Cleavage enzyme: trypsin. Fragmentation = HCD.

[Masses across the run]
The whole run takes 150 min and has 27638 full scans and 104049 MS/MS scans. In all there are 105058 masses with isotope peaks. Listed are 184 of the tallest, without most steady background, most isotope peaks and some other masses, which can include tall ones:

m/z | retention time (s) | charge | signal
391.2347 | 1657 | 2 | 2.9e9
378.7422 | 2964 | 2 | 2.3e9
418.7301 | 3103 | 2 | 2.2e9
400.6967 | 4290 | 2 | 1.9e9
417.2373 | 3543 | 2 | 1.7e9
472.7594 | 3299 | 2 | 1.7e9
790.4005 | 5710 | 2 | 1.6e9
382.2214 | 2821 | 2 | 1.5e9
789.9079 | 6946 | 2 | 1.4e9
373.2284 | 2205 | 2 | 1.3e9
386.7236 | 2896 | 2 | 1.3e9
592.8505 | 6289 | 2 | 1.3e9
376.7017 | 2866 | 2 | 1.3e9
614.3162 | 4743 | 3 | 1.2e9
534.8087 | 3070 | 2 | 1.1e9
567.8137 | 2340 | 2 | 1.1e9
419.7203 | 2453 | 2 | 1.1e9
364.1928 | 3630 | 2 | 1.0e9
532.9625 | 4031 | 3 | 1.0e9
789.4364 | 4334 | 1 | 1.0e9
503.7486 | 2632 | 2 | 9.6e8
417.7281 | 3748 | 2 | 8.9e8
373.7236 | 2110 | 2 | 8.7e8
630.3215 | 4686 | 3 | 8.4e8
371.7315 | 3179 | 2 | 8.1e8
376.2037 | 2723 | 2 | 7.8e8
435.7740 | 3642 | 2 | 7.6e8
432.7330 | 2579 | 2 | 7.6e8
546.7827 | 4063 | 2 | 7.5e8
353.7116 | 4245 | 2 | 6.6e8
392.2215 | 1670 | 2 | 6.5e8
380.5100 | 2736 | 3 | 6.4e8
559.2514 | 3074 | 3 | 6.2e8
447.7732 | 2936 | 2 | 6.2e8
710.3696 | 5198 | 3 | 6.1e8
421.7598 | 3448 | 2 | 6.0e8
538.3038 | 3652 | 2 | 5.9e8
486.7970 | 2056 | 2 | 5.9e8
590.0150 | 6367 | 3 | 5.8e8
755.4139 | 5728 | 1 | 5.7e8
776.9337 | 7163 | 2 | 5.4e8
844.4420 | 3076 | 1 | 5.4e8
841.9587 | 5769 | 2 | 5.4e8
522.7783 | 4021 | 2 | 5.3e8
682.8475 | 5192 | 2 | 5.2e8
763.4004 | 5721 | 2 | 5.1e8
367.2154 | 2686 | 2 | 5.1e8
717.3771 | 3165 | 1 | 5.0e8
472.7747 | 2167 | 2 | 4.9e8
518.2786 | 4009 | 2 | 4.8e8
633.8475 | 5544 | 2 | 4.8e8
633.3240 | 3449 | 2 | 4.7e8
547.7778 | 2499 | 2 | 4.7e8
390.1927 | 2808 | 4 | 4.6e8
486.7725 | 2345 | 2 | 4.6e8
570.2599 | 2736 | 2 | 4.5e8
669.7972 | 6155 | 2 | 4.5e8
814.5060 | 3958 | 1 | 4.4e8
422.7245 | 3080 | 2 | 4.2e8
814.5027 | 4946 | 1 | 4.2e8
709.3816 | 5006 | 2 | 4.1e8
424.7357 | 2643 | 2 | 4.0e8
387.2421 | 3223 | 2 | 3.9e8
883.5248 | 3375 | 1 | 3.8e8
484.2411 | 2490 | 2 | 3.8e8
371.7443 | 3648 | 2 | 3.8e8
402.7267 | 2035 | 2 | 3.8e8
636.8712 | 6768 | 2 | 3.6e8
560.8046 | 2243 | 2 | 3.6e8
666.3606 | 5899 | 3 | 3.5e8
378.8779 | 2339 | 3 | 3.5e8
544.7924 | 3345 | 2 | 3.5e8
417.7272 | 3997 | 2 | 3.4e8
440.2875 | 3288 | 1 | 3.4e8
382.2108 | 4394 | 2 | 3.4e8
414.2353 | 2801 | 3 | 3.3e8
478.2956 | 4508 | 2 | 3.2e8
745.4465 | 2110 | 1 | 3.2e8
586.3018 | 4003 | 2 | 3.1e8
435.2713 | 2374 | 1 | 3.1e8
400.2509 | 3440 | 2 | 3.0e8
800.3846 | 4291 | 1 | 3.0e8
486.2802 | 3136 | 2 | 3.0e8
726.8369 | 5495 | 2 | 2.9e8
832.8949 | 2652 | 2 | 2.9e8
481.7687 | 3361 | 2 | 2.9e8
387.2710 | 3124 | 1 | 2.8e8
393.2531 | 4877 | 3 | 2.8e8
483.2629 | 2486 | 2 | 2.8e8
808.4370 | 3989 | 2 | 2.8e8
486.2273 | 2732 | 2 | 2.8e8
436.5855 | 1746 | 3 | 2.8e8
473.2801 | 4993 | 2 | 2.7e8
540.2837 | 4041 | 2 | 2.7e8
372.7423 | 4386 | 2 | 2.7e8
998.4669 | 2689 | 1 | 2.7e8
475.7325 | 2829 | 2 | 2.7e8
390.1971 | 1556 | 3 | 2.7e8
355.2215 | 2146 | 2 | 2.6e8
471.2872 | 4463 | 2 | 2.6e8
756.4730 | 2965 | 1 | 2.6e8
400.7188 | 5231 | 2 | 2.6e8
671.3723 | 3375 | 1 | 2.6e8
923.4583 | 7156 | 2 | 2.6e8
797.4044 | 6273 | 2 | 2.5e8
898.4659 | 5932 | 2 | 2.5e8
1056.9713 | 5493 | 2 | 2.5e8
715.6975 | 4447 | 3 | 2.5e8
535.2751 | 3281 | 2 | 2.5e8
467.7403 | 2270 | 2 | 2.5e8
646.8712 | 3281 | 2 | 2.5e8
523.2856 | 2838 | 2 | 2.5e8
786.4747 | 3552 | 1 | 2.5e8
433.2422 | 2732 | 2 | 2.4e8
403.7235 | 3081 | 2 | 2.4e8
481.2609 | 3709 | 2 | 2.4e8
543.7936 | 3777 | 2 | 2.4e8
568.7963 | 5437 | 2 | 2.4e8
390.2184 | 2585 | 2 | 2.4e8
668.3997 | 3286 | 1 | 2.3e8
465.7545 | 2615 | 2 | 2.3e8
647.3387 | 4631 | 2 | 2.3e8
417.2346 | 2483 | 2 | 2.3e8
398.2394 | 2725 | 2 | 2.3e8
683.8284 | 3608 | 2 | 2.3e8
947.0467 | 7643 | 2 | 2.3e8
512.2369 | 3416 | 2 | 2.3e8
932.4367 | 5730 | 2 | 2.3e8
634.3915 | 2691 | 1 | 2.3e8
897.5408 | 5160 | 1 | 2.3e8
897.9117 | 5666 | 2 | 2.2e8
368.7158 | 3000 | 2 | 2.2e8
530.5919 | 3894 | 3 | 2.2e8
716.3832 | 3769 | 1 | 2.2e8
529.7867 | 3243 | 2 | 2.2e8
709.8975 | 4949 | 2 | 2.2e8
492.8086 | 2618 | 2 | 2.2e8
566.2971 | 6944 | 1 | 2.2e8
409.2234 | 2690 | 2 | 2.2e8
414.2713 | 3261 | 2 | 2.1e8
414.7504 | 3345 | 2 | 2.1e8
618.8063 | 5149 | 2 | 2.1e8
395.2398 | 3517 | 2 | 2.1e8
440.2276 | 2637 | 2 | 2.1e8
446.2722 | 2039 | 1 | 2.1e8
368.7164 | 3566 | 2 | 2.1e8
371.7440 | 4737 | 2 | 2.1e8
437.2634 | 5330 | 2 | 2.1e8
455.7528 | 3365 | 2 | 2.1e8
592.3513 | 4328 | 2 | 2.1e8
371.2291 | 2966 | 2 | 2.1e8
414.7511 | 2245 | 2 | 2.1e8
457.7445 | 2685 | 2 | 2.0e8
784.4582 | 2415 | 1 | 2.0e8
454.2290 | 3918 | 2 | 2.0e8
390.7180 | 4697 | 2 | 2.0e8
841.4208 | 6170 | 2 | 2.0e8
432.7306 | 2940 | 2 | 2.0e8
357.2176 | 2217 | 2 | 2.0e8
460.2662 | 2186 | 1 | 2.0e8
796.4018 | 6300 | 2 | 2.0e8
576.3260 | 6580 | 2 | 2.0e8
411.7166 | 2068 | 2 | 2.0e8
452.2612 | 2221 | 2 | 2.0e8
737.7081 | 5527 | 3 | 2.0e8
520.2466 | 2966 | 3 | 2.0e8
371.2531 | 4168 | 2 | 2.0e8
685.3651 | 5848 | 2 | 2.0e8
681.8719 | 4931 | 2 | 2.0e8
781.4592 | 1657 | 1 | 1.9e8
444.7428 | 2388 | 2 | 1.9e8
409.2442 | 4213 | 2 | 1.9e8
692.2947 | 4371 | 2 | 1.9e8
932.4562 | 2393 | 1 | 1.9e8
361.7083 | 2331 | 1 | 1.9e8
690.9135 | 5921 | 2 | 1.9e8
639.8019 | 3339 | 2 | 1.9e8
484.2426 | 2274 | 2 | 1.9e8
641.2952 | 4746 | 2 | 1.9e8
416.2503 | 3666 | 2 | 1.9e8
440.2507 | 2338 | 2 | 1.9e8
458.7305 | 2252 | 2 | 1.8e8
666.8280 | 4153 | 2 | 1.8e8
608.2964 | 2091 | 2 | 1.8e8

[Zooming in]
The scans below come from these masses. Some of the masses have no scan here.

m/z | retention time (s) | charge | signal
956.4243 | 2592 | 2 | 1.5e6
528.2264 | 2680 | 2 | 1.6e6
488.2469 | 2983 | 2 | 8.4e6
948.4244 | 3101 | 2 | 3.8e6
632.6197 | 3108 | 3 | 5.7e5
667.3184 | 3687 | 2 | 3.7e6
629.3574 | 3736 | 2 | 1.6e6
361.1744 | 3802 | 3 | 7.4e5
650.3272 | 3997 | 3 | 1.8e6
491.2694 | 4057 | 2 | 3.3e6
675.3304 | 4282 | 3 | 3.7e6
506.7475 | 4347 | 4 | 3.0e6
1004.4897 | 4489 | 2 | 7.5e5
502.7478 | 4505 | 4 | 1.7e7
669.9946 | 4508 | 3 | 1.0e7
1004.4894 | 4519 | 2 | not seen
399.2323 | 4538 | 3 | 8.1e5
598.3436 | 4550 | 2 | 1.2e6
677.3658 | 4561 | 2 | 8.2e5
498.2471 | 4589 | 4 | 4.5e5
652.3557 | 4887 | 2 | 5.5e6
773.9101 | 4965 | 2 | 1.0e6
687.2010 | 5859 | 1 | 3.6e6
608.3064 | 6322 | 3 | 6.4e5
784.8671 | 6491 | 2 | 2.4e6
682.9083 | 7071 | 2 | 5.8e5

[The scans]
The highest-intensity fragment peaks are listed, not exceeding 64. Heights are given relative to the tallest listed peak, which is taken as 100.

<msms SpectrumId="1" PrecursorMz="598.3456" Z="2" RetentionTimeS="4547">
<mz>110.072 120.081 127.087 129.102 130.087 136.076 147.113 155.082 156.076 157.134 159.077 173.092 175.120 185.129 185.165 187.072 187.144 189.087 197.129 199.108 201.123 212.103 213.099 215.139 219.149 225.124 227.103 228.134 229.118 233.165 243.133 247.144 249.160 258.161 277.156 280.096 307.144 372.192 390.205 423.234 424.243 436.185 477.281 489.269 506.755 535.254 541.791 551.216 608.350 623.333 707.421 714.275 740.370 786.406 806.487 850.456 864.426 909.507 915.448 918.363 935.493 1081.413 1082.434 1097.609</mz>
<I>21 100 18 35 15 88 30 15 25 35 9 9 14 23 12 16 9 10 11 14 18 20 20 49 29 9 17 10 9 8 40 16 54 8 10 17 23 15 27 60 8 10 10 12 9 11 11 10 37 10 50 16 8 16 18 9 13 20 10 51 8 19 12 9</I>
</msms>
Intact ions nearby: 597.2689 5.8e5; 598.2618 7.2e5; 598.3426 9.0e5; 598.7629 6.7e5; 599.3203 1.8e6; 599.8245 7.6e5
Likeliest peptide: ELFVVGKPIGH
Match probability: 0.99
Annotation: {"immonium H": 110.072, "immonium F": 120.081, "y(1)": 156.076, "y(2)": 213.099, "a(2)": 215.139, "b(2)-H2O": 225.124, "b(2)": 243.133, "b(3)-H2O": 372.192, "b(3)": 390.205, "y(4)": 423.234, "y(9)²⁺": 477.281, "b(4)": 489.269, "y(6)": 608.350, "y(7)": 707.421, "y(8)": 806.487}

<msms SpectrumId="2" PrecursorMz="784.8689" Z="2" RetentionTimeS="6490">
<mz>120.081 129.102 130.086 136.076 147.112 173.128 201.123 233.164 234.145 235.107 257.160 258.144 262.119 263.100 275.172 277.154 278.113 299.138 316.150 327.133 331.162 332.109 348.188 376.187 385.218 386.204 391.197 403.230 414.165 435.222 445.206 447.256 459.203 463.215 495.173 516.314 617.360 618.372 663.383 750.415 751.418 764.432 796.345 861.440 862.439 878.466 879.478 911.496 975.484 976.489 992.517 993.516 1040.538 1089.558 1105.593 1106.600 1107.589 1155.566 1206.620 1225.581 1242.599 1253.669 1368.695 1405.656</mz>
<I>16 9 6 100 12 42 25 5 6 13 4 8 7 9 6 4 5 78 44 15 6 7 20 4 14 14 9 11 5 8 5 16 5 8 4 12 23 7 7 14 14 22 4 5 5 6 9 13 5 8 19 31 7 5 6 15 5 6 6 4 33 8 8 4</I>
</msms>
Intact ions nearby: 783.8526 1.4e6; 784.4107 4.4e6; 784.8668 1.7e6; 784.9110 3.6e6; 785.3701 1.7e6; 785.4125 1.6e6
Likeliest peptide: YYSDEFFGLVNSK
Match probability: 0.99
Annotation: {"immonium F": 120.081, "y(1)-H2O": 129.102, "y(1)-NH3": 130.086, "immonium Y": 136.076, "y(1)": 147.112, "y(2)": 234.145, "a(2)": 299.138, "b(2)": 327.133, "y(3)-NH3": 331.162, "internal SDE": 332.109, "y(3)": 348.188, "b(3)": 414.165, "y(4)": 447.256, "internal YSDE": 495.173, "y(6)": 617.360, "y(7)": 764.432, "y(8)": 911.496, "y(9)": 1040.538, "y(10)": 1155.566, "y(11)-NH3": 1225.581, "y(11)": 1242.599, "y(12)": 1405.656}

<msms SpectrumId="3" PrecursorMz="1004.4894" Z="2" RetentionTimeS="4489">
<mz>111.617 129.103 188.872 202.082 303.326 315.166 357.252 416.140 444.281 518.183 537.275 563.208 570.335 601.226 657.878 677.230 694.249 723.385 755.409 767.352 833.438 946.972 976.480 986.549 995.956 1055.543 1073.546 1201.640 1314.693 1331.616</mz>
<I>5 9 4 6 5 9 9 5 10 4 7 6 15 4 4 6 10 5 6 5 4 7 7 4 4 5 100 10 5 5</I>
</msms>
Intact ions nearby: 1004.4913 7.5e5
Likeliest peptide: DGNEFMLKPPHGDGLPQR
Match probability: 0.90
Annotation: {"b(4)": 416.140, "y(10)²⁺": 537.275, "b(5)": 563.208, "y(5)": 570.335, "b(6)": 694.249, "y(13)²⁺": 723.385, "y(17)²⁺": 946.972, "y(10)-H2O": 1055.543, "y(10)": 1073.546, "y(11)": 1201.640}

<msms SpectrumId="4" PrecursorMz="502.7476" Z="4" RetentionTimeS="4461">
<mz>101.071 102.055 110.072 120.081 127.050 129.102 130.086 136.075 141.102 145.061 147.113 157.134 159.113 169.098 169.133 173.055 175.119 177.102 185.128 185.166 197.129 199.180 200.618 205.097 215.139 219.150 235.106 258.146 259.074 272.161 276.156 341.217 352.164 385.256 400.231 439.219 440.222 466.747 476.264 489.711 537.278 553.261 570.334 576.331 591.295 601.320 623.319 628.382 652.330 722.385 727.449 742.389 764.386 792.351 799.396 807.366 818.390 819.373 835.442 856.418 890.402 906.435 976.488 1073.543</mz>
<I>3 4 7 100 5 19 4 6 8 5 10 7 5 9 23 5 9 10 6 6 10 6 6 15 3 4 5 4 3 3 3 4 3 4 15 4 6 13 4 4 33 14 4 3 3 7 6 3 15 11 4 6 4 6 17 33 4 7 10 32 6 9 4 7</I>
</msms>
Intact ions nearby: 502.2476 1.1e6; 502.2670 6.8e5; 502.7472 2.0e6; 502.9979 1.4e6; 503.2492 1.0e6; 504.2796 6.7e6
The same neutral mass as scan 3, at another charge and at about the same time. The peaks in common include that scan's y(5), y(10) and y(10)²⁺.
Likeliest peptide: DGNEFMLKPPHGDGLPQR
Match probability: 0.99
Annotation: {"immonium Q": 101.071, "immonium E": 102.055, "immonium H": 110.072, "immonium F": 120.081, "a(2)": 145.061, "b(2)": 173.055, "y(1)": 175.119, "y(3)²⁺": 200.618, "y(3)": 400.231, "y(8)²⁺": 440.222, "y(10)²⁺": 537.278, "y(5)": 570.334, "y(11)²⁺": 601.320, "y(7)": 742.389, "y(9)": 976.488, "y(10)": 1073.543}

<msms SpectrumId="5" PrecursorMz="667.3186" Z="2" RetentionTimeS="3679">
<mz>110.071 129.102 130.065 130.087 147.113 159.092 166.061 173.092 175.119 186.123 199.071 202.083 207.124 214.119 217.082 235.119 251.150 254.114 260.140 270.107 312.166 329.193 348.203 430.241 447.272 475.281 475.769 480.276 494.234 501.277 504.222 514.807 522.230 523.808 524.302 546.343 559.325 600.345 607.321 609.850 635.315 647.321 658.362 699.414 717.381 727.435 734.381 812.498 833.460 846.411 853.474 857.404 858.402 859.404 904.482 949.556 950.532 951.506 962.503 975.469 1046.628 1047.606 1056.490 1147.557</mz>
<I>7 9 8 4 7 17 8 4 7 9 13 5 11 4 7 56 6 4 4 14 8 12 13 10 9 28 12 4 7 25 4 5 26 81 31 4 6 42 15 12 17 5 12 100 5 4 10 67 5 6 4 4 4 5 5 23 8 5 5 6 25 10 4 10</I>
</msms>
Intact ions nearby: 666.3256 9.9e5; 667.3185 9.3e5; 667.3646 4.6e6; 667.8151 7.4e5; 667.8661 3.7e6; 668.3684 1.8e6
Likeliest peptide: WTAEEEQELAK
Match probability: 0.90
Annotation: {"y(1)-H2O": 129.102, "y(1)-NH3": 130.087, "y(1)": 147.113, "immonium W": 159.092, "a(2)": 260.140, "y(6)": 717.381, "y(7)": 846.411, "y(8)": 975.469, "y(10)": 1147.557}

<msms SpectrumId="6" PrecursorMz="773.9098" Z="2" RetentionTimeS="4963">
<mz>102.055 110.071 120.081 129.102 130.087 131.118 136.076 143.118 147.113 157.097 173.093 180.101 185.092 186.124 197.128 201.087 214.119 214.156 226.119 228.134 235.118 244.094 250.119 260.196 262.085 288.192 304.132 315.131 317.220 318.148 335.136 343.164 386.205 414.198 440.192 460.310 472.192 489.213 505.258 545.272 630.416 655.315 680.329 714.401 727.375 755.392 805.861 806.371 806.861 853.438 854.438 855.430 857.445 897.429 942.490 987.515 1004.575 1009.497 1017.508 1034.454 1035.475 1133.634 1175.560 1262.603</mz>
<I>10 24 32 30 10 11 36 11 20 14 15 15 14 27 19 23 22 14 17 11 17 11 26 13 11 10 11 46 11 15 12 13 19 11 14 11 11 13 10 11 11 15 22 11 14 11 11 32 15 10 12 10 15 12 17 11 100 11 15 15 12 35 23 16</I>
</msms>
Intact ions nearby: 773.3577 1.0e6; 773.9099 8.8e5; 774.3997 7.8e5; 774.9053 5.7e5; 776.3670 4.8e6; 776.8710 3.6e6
Likeliest peptide: AENVEPNYGITVIK
Match probability: 0.99
Annotation: {"immonium E": 102.055, "y(1)-H2O": 129.102, "y(1)-NH3": 130.087, "immonium Y": 136.076, "y(1)": 147.113, "a(2)": 173.093, "b(2)": 201.087, "y(2)": 260.196, "b(3)": 315.131, "internal NYG": 335.136, "a(4)": 386.205, "b(4)": 414.198, "y(4)": 460.310, "internal PNYGI": 545.272, "y(6)": 630.416, "y(9)": 1004.575}

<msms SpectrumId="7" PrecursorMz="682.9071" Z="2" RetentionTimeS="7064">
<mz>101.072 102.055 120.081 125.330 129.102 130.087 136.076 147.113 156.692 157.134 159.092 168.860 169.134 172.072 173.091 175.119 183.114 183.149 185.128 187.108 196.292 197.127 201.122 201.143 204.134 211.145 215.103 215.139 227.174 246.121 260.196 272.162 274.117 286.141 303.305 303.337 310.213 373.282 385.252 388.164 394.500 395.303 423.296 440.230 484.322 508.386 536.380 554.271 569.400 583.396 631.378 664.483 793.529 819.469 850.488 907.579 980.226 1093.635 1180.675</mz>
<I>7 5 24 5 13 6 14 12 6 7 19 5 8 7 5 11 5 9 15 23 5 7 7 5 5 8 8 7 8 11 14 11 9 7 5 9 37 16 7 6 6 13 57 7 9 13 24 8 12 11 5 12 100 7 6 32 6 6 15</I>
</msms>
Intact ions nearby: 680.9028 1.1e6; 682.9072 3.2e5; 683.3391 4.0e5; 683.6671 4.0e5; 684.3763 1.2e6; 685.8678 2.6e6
Likeliest peptide: LASWNPLVVLPR
Match probability: 0.99
Annotation: {"a(2)": 157.134, "immonium W": 159.092, "y(1)": 175.119, "b(2)": 185.128, "b(3)": 272.162, "internal PLV": 310.213, "y(3)": 385.252, "internal SWN": 388.164, "b(4)-H2O": 440.230, "y(4)": 484.322, "b(5)-H2O": 554.271, "y(5)": 583.396, "y(7)": 793.529, "y(8)": 907.579, "b(10)": 1093.635, "y(10)": 1180.675}

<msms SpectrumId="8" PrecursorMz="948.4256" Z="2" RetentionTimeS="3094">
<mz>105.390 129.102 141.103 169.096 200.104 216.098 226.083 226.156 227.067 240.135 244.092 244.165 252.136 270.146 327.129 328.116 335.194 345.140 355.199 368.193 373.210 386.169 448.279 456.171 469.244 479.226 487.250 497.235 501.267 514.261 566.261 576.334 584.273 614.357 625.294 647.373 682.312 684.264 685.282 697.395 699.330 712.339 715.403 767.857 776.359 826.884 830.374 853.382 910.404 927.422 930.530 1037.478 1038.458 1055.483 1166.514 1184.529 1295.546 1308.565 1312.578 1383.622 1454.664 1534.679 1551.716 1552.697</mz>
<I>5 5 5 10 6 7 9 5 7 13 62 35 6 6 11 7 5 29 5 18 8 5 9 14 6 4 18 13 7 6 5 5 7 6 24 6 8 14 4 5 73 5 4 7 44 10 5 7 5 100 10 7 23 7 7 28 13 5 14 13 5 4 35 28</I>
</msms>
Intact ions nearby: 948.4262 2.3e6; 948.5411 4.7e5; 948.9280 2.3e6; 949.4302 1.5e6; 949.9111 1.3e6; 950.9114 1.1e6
Likeliest peptide: NETPAAQEQPMPDNEPK
Match probability: 0.99
Annotation: {"y(1)-H2O": 129.102, "internal PA-CO": 141.103, "internal PA": 169.096, "internal AQ": 200.104, "a(2)": 216.098, "b(2)-H2O": 226.083, "y(2)-H2O": 226.156, "b(2)-NH3": 227.067, "internal PAA": 240.135, "b(2)": 244.092, "y(2)": 244.165, "internal TPA-H2O": 252.136, "internal TPA": 270.146, "b(3)-H2O": 327.129, "b(3)-NH3": 328.116, "b(3)": 345.140, "y(3)-H2O": 355.199, "internal PAAQ": 368.193, "y(3)": 373.210, "internal QEQ": 386.169, "internal PDNE": 456.171, "y(4)-H2O": 469.244, "y(4)": 487.250, "internal PAAQE": 497.235, "b(6)-H2O": 566.261, "b(6)": 584.273, "internal PAAQEQ": 625.294, "y(6)-NH3": 682.312, "internal PMPDNE": 684.264, "y(6)": 699.330, "b(7)": 712.339, "y(14)-NH3²⁺": 767.857, "y(14)²⁺": 776.359, "y(15)²⁺": 826.884, "y(7)": 830.374, "y(8)-NH3": 910.404, "y(8)": 927.422, "y(9)-H2O": 1037.478, "y(9)-NH3": 1038.458, "y(9)": 1055.483, "y(10)-H2O": 1166.514, "y(10)": 1184.529, "y(11)-NH3": 1295.546, "y(11)": 1312.578, "y(12)": 1383.622, "y(13)": 1454.664, "y(14)-NH3": 1534.679, "y(14)": 1551.716}

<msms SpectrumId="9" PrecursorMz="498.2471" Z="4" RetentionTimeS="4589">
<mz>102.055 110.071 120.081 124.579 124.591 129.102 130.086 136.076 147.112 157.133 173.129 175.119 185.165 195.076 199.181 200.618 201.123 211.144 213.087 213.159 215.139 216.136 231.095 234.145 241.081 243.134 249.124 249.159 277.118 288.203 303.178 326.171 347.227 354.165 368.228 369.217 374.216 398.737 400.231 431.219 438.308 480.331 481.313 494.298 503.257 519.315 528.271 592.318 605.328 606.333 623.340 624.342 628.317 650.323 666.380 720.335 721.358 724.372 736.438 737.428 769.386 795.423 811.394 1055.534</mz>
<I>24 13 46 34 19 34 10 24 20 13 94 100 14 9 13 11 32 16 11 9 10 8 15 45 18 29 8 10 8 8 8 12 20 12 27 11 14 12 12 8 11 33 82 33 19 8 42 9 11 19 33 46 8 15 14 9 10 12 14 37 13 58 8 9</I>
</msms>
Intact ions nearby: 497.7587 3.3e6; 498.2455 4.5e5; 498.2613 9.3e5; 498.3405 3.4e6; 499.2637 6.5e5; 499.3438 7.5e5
Likeliest peptide: DGNEFMLKPPHGD(-18.01)GLPQR
Match probability: 0.35
Annotation: {"immonium E": 102.055, "immonium H": 110.071, "immonium F": 120.081, "y(1)": 175.119, "y(3)²⁺": 200.618, "y(2)": 303.178, "y(3)": 400.231, "y(8)²⁺": 431.219, "y(10)²⁺": 528.271, "y(11)²⁺": 592.318, "y(6)-NH3": 650.323, "y(7)": 724.372, "y(10)": 1055.534}

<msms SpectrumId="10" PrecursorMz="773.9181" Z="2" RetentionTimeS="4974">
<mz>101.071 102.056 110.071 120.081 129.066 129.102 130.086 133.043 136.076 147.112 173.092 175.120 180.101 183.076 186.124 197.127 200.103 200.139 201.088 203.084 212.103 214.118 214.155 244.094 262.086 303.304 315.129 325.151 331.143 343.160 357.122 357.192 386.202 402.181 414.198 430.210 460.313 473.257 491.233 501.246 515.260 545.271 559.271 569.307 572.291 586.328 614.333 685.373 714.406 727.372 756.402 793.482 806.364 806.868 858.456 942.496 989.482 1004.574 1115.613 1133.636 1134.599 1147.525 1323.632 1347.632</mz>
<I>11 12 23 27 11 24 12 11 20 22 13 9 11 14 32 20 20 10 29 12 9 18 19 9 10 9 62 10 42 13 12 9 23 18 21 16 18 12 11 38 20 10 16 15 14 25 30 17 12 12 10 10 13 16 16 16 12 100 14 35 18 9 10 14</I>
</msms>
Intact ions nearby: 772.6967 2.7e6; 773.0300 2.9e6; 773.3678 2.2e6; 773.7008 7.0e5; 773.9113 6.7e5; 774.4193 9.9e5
Same precursor as scan 6 and at about the same time. Shared peaks include scan 6's b(2), b(3), b(4), y(1), y(4) and y(9).
Likeliest peptide: AENVEPNYGITVIK
Match probability: 0.90
Annotation: {"immonium E": 102.056, "y(1)-H2O": 129.102, "y(1)-NH3": 130.086, "immonium Y": 136.076, "y(1)": 147.112, "a(2)": 173.092, "b(2)-H2O": 183.076, "b(2)": 201.088, "b(3)": 315.129, "internal ENV-H2O": 325.151, "internal ENV": 343.160, "a(4)": 386.202, "b(4)": 414.198, "y(4)": 460.313, "internal PNYGI": 545.271, "y(7)": 793.482, "y(9)": 1004.574, "y(10)-H2O": 1115.613}

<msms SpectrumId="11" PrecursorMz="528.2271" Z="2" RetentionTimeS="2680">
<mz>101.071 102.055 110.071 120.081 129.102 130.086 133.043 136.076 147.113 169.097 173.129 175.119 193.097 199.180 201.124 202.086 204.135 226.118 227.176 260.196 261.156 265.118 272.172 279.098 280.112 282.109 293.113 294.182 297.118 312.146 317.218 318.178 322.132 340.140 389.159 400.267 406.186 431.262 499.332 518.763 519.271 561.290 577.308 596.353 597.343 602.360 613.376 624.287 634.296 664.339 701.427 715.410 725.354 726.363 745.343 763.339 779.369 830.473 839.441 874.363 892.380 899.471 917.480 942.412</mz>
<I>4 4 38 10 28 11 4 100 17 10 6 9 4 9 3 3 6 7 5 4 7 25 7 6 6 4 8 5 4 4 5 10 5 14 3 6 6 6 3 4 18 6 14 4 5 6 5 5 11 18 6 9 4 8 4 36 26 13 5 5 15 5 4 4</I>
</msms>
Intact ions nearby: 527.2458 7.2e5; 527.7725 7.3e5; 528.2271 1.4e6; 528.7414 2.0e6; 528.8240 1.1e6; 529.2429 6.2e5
Likeliest peptide: YEEDIC(+57.02)AR
Match probability: 0.99
Annotation: {"immonium E": 102.055, "immonium C(cam)": 133.043, "immonium Y": 136.076, "y(1)": 175.119, "a(2)": 265.118, "b(2)": 293.113, "y(3)-NH3": 389.159, "y(3)": 406.186, "y(4)": 519.271, "y(5)": 634.296, "y(6)": 763.339, "y(7)-H2O": 874.363, "y(7)": 892.380}

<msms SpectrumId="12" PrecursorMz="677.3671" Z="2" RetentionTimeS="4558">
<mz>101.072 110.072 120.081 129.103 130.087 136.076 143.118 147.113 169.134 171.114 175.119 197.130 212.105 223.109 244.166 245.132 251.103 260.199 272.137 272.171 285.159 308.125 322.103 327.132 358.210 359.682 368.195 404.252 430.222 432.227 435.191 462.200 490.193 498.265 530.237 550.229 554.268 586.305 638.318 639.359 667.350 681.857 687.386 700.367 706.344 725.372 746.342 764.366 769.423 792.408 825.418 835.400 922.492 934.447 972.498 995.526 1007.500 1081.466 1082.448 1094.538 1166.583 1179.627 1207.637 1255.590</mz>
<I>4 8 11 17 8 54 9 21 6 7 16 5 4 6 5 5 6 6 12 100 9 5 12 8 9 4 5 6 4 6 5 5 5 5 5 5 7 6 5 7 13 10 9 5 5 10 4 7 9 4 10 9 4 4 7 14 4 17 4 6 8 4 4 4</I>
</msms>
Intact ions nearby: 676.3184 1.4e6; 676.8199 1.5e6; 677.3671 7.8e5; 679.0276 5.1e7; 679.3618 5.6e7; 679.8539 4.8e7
Likeliest peptide: RDPANLPWGSLK
Match probability: 0.99
Annotation: {"y(1)-H2O": 129.103, "y(1)-NH3": 130.087, "y(1)": 147.113, "y(2)": 260.199, "b(2)": 272.137, "y(4)": 404.252, "b(5)": 554.268, "a(6)": 639.359, "b(6)": 667.350, "y(6)": 687.386, "b(9)": 1007.500, "b(10)": 1094.538, "y(11)-H2O": 1179.627, "b(11)": 1207.637}

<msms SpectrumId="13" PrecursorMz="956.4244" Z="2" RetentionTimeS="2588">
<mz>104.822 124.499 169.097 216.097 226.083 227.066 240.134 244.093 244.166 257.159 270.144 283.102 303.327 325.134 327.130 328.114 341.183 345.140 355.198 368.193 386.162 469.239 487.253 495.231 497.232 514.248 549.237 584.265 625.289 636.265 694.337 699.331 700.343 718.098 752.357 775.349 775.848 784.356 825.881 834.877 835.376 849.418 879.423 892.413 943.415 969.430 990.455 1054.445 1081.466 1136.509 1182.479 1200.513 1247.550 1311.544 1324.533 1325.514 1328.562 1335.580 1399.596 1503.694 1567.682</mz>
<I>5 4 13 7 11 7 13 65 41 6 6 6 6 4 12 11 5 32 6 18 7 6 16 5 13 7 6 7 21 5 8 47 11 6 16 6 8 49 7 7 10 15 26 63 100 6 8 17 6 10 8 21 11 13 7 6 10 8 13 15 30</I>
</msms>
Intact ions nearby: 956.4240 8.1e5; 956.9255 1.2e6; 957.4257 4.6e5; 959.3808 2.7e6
Against scan 8, this peptide measures about 16.00 Da heavier. Shared peaks include scan 8's b(2), b(3), b(6), y(2), y(4) and y(6). Shifted by that mass: scan 8's y(8) to 943.415, y(10) to 1200.513, y(11) to 1328.562, y(12) to 1399.596, y(14) to 1567.682.
Likeliest peptide: NETPAAQEQPM(+15.99)PDNEPK
Match probability: 0.99
Annotation: {"internal PA": 169.097, "a(2)": 216.097, "b(2)-H2O": 226.083, "b(2)-NH3": 227.066, "internal PAA": 240.134, "b(2)": 244.093, "y(2)": 244.166, "internal TPA": 270.144, "b(3)-H2O": 327.130, "b(3)-NH3": 328.114, "internal TPAA": 341.183, "b(3)": 345.140, "y(3)-H2O": 355.198, "internal PAAQ": 368.193, "y(4)-H2O": 469.239, "y(4)": 487.253, "internal PAAQE": 497.232, "b(6)": 584.265, "internal PAAQEQ": 625.289, "y(6)": 699.331, "y(14)-CH4SO²⁺": 752.357, "y(14)-H2O²⁺": 775.349, "y(14)-NH3²⁺": 775.848, "y(14)²⁺": 784.356, "y(15)-H2O²⁺": 825.881, "y(15)²⁺": 834.877, "y(15)²⁺ M+1": 835.376, "y(8)-CH4SO": 879.423, "y(8)": 943.415, "b(9)": 969.430, "y(9)-NH3": 1054.445, "y(10)": 1200.513, "y(11)-NH3": 1311.544, "y(11)": 1328.562, "y(12)": 1399.596, "y(14)-CH4SO": 1503.694, "y(14)": 1567.682}

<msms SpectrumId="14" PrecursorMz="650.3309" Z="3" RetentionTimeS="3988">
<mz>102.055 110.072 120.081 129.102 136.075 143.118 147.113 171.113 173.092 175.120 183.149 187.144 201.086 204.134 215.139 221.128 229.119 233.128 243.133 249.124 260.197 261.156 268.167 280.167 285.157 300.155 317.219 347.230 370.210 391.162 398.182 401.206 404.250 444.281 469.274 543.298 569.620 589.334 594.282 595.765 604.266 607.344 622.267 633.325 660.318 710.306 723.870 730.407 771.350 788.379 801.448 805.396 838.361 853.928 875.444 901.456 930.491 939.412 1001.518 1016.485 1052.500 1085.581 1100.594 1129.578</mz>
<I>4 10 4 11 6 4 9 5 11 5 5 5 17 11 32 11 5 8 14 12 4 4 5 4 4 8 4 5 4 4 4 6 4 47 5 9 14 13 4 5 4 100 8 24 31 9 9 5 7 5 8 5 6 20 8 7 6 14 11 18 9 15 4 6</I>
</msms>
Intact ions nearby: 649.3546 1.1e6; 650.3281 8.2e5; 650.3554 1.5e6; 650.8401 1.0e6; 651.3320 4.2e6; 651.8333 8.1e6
Likeliest peptide: IEPYHSHPLEDNLSLGK
Match probability: 0.99
Annotation: {"immonium E": 102.055, "immonium H": 110.072, "y(1)-H2O": 129.102, "immonium Y": 136.075, "y(1)": 147.113, "y(2)": 204.134, "a(2)": 215.139, "b(2)": 243.133, "y(3)": 317.219, "internal PYH": 398.182, "y(4)": 404.250, "y(10)²⁺": 543.298, "y(15)³⁺": 569.620, "y(13)²⁺": 723.870, "y(14)²⁺": 805.396, "y(15)²⁺": 853.928, "y(8)": 875.444, "y(10)": 1085.581}

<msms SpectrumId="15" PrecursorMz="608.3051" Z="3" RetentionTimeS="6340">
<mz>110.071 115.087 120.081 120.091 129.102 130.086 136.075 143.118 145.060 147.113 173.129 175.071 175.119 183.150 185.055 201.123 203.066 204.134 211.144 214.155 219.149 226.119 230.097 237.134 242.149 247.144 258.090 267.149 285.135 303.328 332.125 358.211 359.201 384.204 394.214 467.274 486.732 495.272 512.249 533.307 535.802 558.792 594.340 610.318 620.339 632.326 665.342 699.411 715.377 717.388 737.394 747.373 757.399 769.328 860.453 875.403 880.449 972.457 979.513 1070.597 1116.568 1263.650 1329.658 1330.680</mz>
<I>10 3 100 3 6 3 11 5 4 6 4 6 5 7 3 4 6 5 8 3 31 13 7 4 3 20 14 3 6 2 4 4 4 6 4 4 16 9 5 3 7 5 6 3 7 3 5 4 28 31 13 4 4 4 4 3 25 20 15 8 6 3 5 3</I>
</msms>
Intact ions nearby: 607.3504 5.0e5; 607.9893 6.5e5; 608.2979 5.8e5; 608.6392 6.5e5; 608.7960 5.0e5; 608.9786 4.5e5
Likeliest peptide: DSFPIFHVYPSSSLAR
Match probability: 0.90
Annotation: {"immonium H": 110.071, "immonium F": 120.081, "immonium Y": 136.075, "internal SL-CO": 173.129, "a(2)": 175.071, "y(1)": 175.119, "internal PI-CO": 183.150, "b(2)-H2O": 185.055, "internal SL": 201.123, "b(2)": 203.066, "internal PI": 211.144, "internal HV": 237.134, "internal FH": 285.135, "b(3)-H2O": 332.125, "internal FPI": 358.211, "y(7)²⁺": 359.201, "internal FHV": 384.204, "internal PIFH": 495.272, "y(5)": 533.307, "y(10)²⁺": 558.792, "internal PIFHV": 594.340, "y(6)": 620.339, "y(11)²⁺": 632.326, "y(7)": 717.388, "y(13)²⁺": 737.394, "internal PIFHVY": 757.399, "y(8)": 880.449, "y(9)": 979.513, "y(10)": 1116.568, "y(11)": 1263.650}

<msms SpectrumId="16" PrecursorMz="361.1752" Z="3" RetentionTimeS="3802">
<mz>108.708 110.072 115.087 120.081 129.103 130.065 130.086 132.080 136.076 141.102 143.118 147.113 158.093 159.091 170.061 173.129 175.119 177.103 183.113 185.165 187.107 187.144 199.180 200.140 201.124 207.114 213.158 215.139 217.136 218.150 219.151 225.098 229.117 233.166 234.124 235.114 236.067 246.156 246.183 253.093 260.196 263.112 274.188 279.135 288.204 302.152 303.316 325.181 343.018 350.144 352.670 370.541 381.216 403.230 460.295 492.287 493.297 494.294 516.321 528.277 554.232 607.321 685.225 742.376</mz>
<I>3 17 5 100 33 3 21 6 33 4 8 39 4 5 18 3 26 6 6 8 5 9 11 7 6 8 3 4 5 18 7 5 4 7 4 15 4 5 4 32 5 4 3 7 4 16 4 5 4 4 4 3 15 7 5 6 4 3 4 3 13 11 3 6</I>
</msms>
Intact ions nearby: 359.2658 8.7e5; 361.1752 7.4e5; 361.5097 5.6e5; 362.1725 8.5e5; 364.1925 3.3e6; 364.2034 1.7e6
Likeliest peptide: DHPFGFYAK
Match probability: 0.99
Annotation: {"immonium H": 110.072, "immonium F": 120.081, "y(1)-H2O": 129.103, "y(1)-NH3": 130.086, "immonium Y": 136.076, "y(1)": 147.113, "y(2)-H2O": 200.140, "y(2)-NH3": 201.124, "y(2)": 218.150, "a(2)": 225.098, "b(2)": 253.093, "internal PFG": 302.152, "b(3)": 350.144, "y(3)": 381.216, "y(4)": 528.277, "b(5)": 554.232}

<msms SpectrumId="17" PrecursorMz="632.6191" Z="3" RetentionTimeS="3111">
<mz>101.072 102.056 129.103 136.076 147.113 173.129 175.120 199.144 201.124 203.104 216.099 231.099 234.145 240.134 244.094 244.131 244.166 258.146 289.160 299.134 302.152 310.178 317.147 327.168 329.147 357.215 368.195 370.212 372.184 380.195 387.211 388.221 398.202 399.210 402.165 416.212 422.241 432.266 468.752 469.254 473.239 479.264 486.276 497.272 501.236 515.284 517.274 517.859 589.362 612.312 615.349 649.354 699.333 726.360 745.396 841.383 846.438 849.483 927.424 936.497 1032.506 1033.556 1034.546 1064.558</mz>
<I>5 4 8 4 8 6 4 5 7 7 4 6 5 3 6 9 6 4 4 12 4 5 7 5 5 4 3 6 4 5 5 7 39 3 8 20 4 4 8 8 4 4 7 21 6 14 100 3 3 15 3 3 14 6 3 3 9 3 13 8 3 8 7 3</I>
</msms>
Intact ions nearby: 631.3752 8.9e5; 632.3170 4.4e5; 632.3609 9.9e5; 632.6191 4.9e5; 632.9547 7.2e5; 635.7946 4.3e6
The same neutral mass as scan 8, in a different charge state and at about the same time. Recurring here: that scan's b(2), y(2), y(6) and y(8).
Likeliest peptide: NETPAAQEQPMPDNEPK
Match probability: 0.90
Annotation: {"immonium Q": 101.072, "immonium E": 102.056, "y(1)-H2O": 129.103, "y(1)": 147.113, "a(2)": 216.099, "b(2)": 244.094, "y(4)²⁺": 244.131, "y(2)": 244.166, "a(3)": 317.147, "y(6)": 699.333, "b(8)": 841.383, "y(8)": 927.424}

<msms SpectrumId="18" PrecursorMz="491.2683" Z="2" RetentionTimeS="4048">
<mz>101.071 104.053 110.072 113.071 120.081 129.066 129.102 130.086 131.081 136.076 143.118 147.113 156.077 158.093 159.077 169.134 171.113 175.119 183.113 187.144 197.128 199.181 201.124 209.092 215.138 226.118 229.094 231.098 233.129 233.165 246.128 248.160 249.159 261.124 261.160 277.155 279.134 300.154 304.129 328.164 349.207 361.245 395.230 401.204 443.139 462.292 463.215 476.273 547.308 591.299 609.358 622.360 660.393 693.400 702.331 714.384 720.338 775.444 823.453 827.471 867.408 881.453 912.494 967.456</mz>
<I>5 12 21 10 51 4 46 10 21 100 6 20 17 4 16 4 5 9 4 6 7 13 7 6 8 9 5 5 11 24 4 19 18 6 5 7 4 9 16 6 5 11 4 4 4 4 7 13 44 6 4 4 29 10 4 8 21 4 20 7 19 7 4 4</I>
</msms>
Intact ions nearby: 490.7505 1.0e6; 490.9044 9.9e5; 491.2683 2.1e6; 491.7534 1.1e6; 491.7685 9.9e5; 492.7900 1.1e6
Likeliest peptide: GTYLADITK
Match probability: 0.99
Annotation: {"y(1)-H2O": 129.102, "y(1)-NH3": 130.086, "a(2)": 131.081, "immonium Y": 136.076, "y(1)": 147.113, "b(2)": 159.077, "y(2)": 248.160, "internal LAD": 300.154, "b(3)-H2O": 304.129, "y(3)": 361.245, "internal ADIT": 401.204, "y(4)": 476.273, "y(5)": 547.308, "y(6)": 660.393, "y(7)": 823.453}

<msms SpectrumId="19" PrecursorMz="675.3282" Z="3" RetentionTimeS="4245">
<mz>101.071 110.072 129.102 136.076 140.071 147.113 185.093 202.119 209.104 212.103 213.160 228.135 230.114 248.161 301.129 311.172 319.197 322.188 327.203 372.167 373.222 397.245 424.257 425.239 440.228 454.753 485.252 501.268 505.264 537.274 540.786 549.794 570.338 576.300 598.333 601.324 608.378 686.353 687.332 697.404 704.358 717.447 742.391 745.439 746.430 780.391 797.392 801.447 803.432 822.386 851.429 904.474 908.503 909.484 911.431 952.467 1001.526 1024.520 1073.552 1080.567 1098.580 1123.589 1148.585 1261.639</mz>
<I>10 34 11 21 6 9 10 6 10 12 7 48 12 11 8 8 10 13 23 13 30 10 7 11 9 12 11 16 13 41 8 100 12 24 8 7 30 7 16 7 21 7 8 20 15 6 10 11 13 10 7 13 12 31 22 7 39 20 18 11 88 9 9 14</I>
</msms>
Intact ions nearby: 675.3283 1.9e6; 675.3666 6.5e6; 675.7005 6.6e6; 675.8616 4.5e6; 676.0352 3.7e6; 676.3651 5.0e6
Compared with scan 3, this peptide measures about 16.00 Da heavier. The peaks in common include that scan's y(5), y(10) and y(10)²⁺.
Likeliest peptide: DGNEFM(+15.99)LKPPHGDGLPQR
Match probability: 0.90
Annotation: {"immonium Q": 101.071, "immonium H": 110.072, "y(8)²⁺": 440.228, "y(10)²⁺": 537.274, "y(5)": 570.338, "y(11)²⁺": 601.324, "y(7)": 742.391, "y(10)": 1073.552}

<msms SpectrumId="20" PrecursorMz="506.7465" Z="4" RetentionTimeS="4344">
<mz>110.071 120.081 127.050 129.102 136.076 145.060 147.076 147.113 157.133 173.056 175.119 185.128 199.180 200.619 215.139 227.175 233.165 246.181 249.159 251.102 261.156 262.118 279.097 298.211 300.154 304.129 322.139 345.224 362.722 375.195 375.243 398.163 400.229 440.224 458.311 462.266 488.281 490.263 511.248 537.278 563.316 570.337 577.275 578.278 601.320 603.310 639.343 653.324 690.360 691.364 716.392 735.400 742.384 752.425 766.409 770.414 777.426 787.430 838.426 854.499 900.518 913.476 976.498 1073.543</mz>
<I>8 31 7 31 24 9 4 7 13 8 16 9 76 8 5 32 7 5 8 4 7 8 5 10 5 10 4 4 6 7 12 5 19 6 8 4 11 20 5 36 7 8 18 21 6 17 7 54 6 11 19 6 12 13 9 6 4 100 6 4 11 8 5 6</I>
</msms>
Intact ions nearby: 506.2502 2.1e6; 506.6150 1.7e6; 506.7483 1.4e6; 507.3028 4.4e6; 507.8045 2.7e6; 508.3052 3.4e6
Same neutral mass as scan 19, in a different charge state, but 2 min later. Recurring here: that scan's y(5), y(7), y(8)²⁺, y(10), y(10)²⁺ and y(11)²⁺.
Likeliest peptide: DGNEFM(+15.99)LKPPHGDGLPQR
Match probability: 0.99
Annotation: {"immonium H": 110.071, "immonium F": 120.081, "a(2)": 145.060, "b(2)": 173.056, "y(1)": 175.119, "y(3)²⁺": 200.619, "y(3)": 400.229, "y(8)²⁺": 440.224, "y(10)²⁺": 537.278, "y(5)": 570.337, "internal PHGDGL": 577.275, "y(11)²⁺": 601.320, "y(7)": 742.384, "y(9)": 976.498, "y(10)": 1073.543}

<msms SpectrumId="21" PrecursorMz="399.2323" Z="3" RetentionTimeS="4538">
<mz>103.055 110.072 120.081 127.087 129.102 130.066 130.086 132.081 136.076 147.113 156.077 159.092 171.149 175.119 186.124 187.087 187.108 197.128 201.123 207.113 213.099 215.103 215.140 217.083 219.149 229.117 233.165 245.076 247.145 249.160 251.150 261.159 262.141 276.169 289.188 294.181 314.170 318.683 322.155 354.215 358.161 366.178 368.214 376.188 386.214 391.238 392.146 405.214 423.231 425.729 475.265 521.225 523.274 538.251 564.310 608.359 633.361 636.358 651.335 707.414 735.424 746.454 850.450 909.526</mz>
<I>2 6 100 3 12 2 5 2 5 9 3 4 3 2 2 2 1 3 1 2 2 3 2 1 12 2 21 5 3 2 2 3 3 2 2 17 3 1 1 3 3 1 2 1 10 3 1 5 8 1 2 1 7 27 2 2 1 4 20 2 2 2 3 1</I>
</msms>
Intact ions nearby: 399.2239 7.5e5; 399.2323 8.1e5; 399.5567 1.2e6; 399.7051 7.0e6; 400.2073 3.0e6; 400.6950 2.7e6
Same neutral mass as scan 1, in a different charge state and at about the same time. Shared peaks include that scan's y(1), y(2), y(4), y(6) and y(7).
Likeliest peptide: ELFVVGKPIGH
Match probability: 0.50
Close rivals: VWYLNKPFK selected as M+1 (0.10)
Different peptides fit this precursor.
Annotation (top candidate): {"immonium H": 110.072, "immonium F": 120.081, "y(1)": 156.077, "y(2)": 213.099, "a(2)": 215.140, "y(5)²⁺": 276.169, "y(7)²⁺": 354.215, "y(4)": 423.231, "y(6)": 608.359, "y(7)": 707.414}

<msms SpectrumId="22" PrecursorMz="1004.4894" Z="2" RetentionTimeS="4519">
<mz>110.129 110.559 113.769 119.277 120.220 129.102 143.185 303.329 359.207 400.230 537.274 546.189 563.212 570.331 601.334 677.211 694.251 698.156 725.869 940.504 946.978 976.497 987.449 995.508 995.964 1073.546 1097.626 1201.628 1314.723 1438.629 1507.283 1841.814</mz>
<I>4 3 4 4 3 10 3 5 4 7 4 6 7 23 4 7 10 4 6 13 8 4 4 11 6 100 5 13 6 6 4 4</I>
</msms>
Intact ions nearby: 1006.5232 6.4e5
The same precursor as scan 3. Shared peaks include that scan's b(5), b(6), y(5), y(10), y(10)²⁺, y(11) and y(17)²⁺.
Likeliest peptide: DGNEFMLKPPHGDGLPQR
Match probability: 0.90
Annotation: {"y(3)": 400.230, "y(10)²⁺": 537.274, "b(5)-NH3": 546.189, "b(5)": 563.212, "y(5)": 570.331, "y(11)²⁺": 601.334, "b(6)-NH3": 677.211, "b(6)": 694.251, "y(17)²⁺": 946.978, "y(9)": 976.497, "p-NH3²⁺": 995.964, "y(10)": 1073.546, "y(11)": 1201.628, "y(12)": 1314.723, "b(13)": 1438.629}

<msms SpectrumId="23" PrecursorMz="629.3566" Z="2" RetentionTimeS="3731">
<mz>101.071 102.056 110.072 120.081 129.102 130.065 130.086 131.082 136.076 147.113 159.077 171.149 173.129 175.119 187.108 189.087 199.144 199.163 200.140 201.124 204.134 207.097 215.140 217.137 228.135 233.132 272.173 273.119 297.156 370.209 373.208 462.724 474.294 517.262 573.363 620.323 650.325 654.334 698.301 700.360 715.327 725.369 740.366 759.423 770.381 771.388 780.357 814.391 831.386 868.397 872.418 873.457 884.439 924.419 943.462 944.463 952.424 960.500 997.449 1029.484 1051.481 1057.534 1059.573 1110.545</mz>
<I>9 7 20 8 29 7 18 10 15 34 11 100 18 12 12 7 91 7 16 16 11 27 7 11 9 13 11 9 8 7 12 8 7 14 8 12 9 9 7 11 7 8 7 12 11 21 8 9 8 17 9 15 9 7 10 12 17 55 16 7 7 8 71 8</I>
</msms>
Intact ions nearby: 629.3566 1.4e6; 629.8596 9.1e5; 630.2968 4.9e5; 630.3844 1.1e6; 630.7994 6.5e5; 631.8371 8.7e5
Likeliest peptide: VVVSNGEVEVVK
Match probability: 0.99
Annotation: {"immonium E": 102.056, "y(1)-H2O": 129.102, "y(1)-NH3": 130.086, "y(1)": 147.113, "a(2)": 171.149, "internal VS": 187.108, "b(2)": 199.144, "y(4)": 474.294, "y(5)": 573.363, "y(7)": 759.423, "y(8)": 873.457, "y(9)-NH3": 943.462, "y(9)": 960.500, "y(10)": 1059.573}

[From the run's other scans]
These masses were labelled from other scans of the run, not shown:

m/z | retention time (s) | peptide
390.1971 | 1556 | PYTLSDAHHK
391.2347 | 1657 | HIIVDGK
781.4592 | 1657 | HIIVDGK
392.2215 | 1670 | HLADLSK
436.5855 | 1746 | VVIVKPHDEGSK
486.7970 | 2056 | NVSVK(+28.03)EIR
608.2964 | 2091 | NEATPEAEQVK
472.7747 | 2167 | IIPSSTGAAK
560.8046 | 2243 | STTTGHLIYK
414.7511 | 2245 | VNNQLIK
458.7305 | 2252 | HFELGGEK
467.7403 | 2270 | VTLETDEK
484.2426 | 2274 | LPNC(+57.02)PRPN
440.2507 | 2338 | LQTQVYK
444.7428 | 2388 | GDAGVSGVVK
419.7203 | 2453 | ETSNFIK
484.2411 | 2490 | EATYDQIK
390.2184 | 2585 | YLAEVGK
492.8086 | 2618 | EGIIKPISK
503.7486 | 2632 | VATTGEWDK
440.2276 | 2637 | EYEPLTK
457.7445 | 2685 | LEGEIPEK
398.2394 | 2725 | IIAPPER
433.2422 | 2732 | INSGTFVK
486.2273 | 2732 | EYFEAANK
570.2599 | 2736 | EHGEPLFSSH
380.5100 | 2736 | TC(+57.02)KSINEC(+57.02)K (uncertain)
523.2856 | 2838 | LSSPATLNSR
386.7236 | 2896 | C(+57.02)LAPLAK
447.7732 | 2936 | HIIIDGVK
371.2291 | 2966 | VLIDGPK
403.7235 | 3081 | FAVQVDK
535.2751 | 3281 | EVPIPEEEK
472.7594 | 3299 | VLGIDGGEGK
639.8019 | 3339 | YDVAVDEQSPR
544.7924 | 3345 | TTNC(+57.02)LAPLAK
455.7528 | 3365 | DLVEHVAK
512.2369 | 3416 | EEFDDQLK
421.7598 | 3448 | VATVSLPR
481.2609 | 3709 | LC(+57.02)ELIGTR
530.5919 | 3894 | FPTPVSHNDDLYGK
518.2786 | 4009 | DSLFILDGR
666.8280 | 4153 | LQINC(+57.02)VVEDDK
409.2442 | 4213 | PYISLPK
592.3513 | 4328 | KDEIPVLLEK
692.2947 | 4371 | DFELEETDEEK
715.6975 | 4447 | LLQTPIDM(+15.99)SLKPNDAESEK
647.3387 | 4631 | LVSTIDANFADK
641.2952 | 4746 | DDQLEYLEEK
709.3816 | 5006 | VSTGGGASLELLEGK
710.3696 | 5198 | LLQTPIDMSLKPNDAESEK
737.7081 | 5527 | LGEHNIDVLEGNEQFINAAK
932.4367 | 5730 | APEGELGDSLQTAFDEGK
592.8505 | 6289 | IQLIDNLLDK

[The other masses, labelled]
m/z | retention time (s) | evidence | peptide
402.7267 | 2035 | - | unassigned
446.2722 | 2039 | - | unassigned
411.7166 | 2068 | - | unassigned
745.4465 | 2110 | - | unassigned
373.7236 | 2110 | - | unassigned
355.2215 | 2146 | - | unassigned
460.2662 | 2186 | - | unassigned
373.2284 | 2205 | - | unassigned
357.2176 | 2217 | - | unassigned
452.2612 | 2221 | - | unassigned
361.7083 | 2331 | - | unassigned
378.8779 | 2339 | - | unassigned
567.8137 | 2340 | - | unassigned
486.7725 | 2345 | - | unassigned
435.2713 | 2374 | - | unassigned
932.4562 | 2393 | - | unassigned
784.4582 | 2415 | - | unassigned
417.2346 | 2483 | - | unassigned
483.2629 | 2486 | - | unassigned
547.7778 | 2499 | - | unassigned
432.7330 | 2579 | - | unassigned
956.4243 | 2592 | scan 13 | NETPAAQEQPM(+15.99)PDNEPK
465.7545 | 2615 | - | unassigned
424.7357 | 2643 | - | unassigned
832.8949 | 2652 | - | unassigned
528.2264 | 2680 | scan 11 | YEEDIC(+57.02)AR
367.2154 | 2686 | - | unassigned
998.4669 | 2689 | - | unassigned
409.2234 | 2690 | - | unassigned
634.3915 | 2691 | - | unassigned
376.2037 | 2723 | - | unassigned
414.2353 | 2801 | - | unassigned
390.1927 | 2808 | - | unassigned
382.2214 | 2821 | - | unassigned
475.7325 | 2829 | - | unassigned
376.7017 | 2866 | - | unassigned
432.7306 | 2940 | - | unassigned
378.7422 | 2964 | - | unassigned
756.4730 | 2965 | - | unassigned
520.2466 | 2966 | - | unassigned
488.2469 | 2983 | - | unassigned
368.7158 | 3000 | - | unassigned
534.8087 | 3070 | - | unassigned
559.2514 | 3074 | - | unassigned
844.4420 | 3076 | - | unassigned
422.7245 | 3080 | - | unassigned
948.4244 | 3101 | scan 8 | NETPAAQEQPMPDNEPK
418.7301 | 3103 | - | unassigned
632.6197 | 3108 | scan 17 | NETPAAQEQPMPDNEPK
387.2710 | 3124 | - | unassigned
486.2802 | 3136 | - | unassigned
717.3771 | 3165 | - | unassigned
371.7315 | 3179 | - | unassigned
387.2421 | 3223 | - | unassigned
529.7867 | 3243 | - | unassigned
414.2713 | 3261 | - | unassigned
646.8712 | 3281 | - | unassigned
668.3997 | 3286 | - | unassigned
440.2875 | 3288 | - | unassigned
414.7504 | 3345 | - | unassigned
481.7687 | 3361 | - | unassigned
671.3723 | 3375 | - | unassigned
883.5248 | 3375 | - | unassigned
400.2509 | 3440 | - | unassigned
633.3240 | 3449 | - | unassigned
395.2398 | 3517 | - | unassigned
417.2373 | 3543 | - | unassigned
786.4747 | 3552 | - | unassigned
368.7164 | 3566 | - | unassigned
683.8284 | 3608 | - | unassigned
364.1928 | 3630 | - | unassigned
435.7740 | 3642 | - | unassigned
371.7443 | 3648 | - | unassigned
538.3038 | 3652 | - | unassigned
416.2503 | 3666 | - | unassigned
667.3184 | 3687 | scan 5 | WTAEEEQELAK
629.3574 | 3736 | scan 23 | VVVSNGEVEVVK
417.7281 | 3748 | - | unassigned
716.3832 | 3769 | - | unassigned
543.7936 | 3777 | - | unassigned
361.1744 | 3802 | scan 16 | DHPFGFYAK
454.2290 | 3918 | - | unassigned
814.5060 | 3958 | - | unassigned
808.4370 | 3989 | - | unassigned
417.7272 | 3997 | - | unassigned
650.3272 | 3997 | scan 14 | IEPYHSHPLEDNLSLGK
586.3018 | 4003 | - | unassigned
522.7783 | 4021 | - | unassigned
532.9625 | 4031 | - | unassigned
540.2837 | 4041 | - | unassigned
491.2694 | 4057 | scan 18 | GTYLADITK
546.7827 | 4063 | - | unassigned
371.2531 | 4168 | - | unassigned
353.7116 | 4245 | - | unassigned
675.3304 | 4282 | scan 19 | DGNEFM(+15.99)LKPPHGDGLPQR
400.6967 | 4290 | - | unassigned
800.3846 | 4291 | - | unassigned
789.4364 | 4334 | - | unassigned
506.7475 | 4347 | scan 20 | DGNEFM(+15.99)LKPPHGDGLPQR
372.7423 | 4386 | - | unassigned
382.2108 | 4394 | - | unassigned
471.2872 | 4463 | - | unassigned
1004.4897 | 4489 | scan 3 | DGNEFMLKPPHGDGLPQR
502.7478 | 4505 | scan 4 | DGNEFMLKPPHGDGLPQR
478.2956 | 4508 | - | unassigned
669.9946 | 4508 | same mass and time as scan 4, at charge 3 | DGNEFMLKPPHGDGLPQR
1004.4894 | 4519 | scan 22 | DGNEFMLKPPHGDGLPQR
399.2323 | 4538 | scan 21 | ELFVVGKPIGH (uncertain)
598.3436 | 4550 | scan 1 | ELFVVGKPIGH
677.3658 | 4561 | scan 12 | RDPANLPWGSLK
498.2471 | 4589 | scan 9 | DGNEFMLKPPHGD(-18.01)GLPQR (only a guess)
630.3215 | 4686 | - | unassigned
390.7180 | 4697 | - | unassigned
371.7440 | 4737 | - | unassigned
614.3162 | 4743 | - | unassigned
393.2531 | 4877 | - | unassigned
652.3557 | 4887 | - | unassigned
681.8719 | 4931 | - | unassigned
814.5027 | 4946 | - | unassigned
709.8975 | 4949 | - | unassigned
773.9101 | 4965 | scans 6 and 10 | AENVEPNYGITVIK
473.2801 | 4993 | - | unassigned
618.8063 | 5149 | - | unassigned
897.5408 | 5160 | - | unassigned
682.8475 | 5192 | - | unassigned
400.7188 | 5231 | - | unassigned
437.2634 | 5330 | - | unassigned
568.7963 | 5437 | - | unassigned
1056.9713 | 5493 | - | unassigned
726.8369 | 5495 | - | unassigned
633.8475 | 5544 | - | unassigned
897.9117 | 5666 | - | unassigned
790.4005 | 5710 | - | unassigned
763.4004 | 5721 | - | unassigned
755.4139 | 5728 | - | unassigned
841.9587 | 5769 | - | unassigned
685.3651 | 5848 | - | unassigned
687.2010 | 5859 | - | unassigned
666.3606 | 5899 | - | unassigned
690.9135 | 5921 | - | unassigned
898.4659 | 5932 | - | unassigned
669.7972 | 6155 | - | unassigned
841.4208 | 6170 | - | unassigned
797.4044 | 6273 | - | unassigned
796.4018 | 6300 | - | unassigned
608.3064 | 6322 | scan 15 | DSFPIFHVYPSSSLAR
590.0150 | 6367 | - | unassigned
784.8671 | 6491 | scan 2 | YYSDEFFGLVNSK
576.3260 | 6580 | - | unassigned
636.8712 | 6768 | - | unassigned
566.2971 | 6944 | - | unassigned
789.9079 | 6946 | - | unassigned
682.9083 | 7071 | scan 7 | LASWNPLVVLPR
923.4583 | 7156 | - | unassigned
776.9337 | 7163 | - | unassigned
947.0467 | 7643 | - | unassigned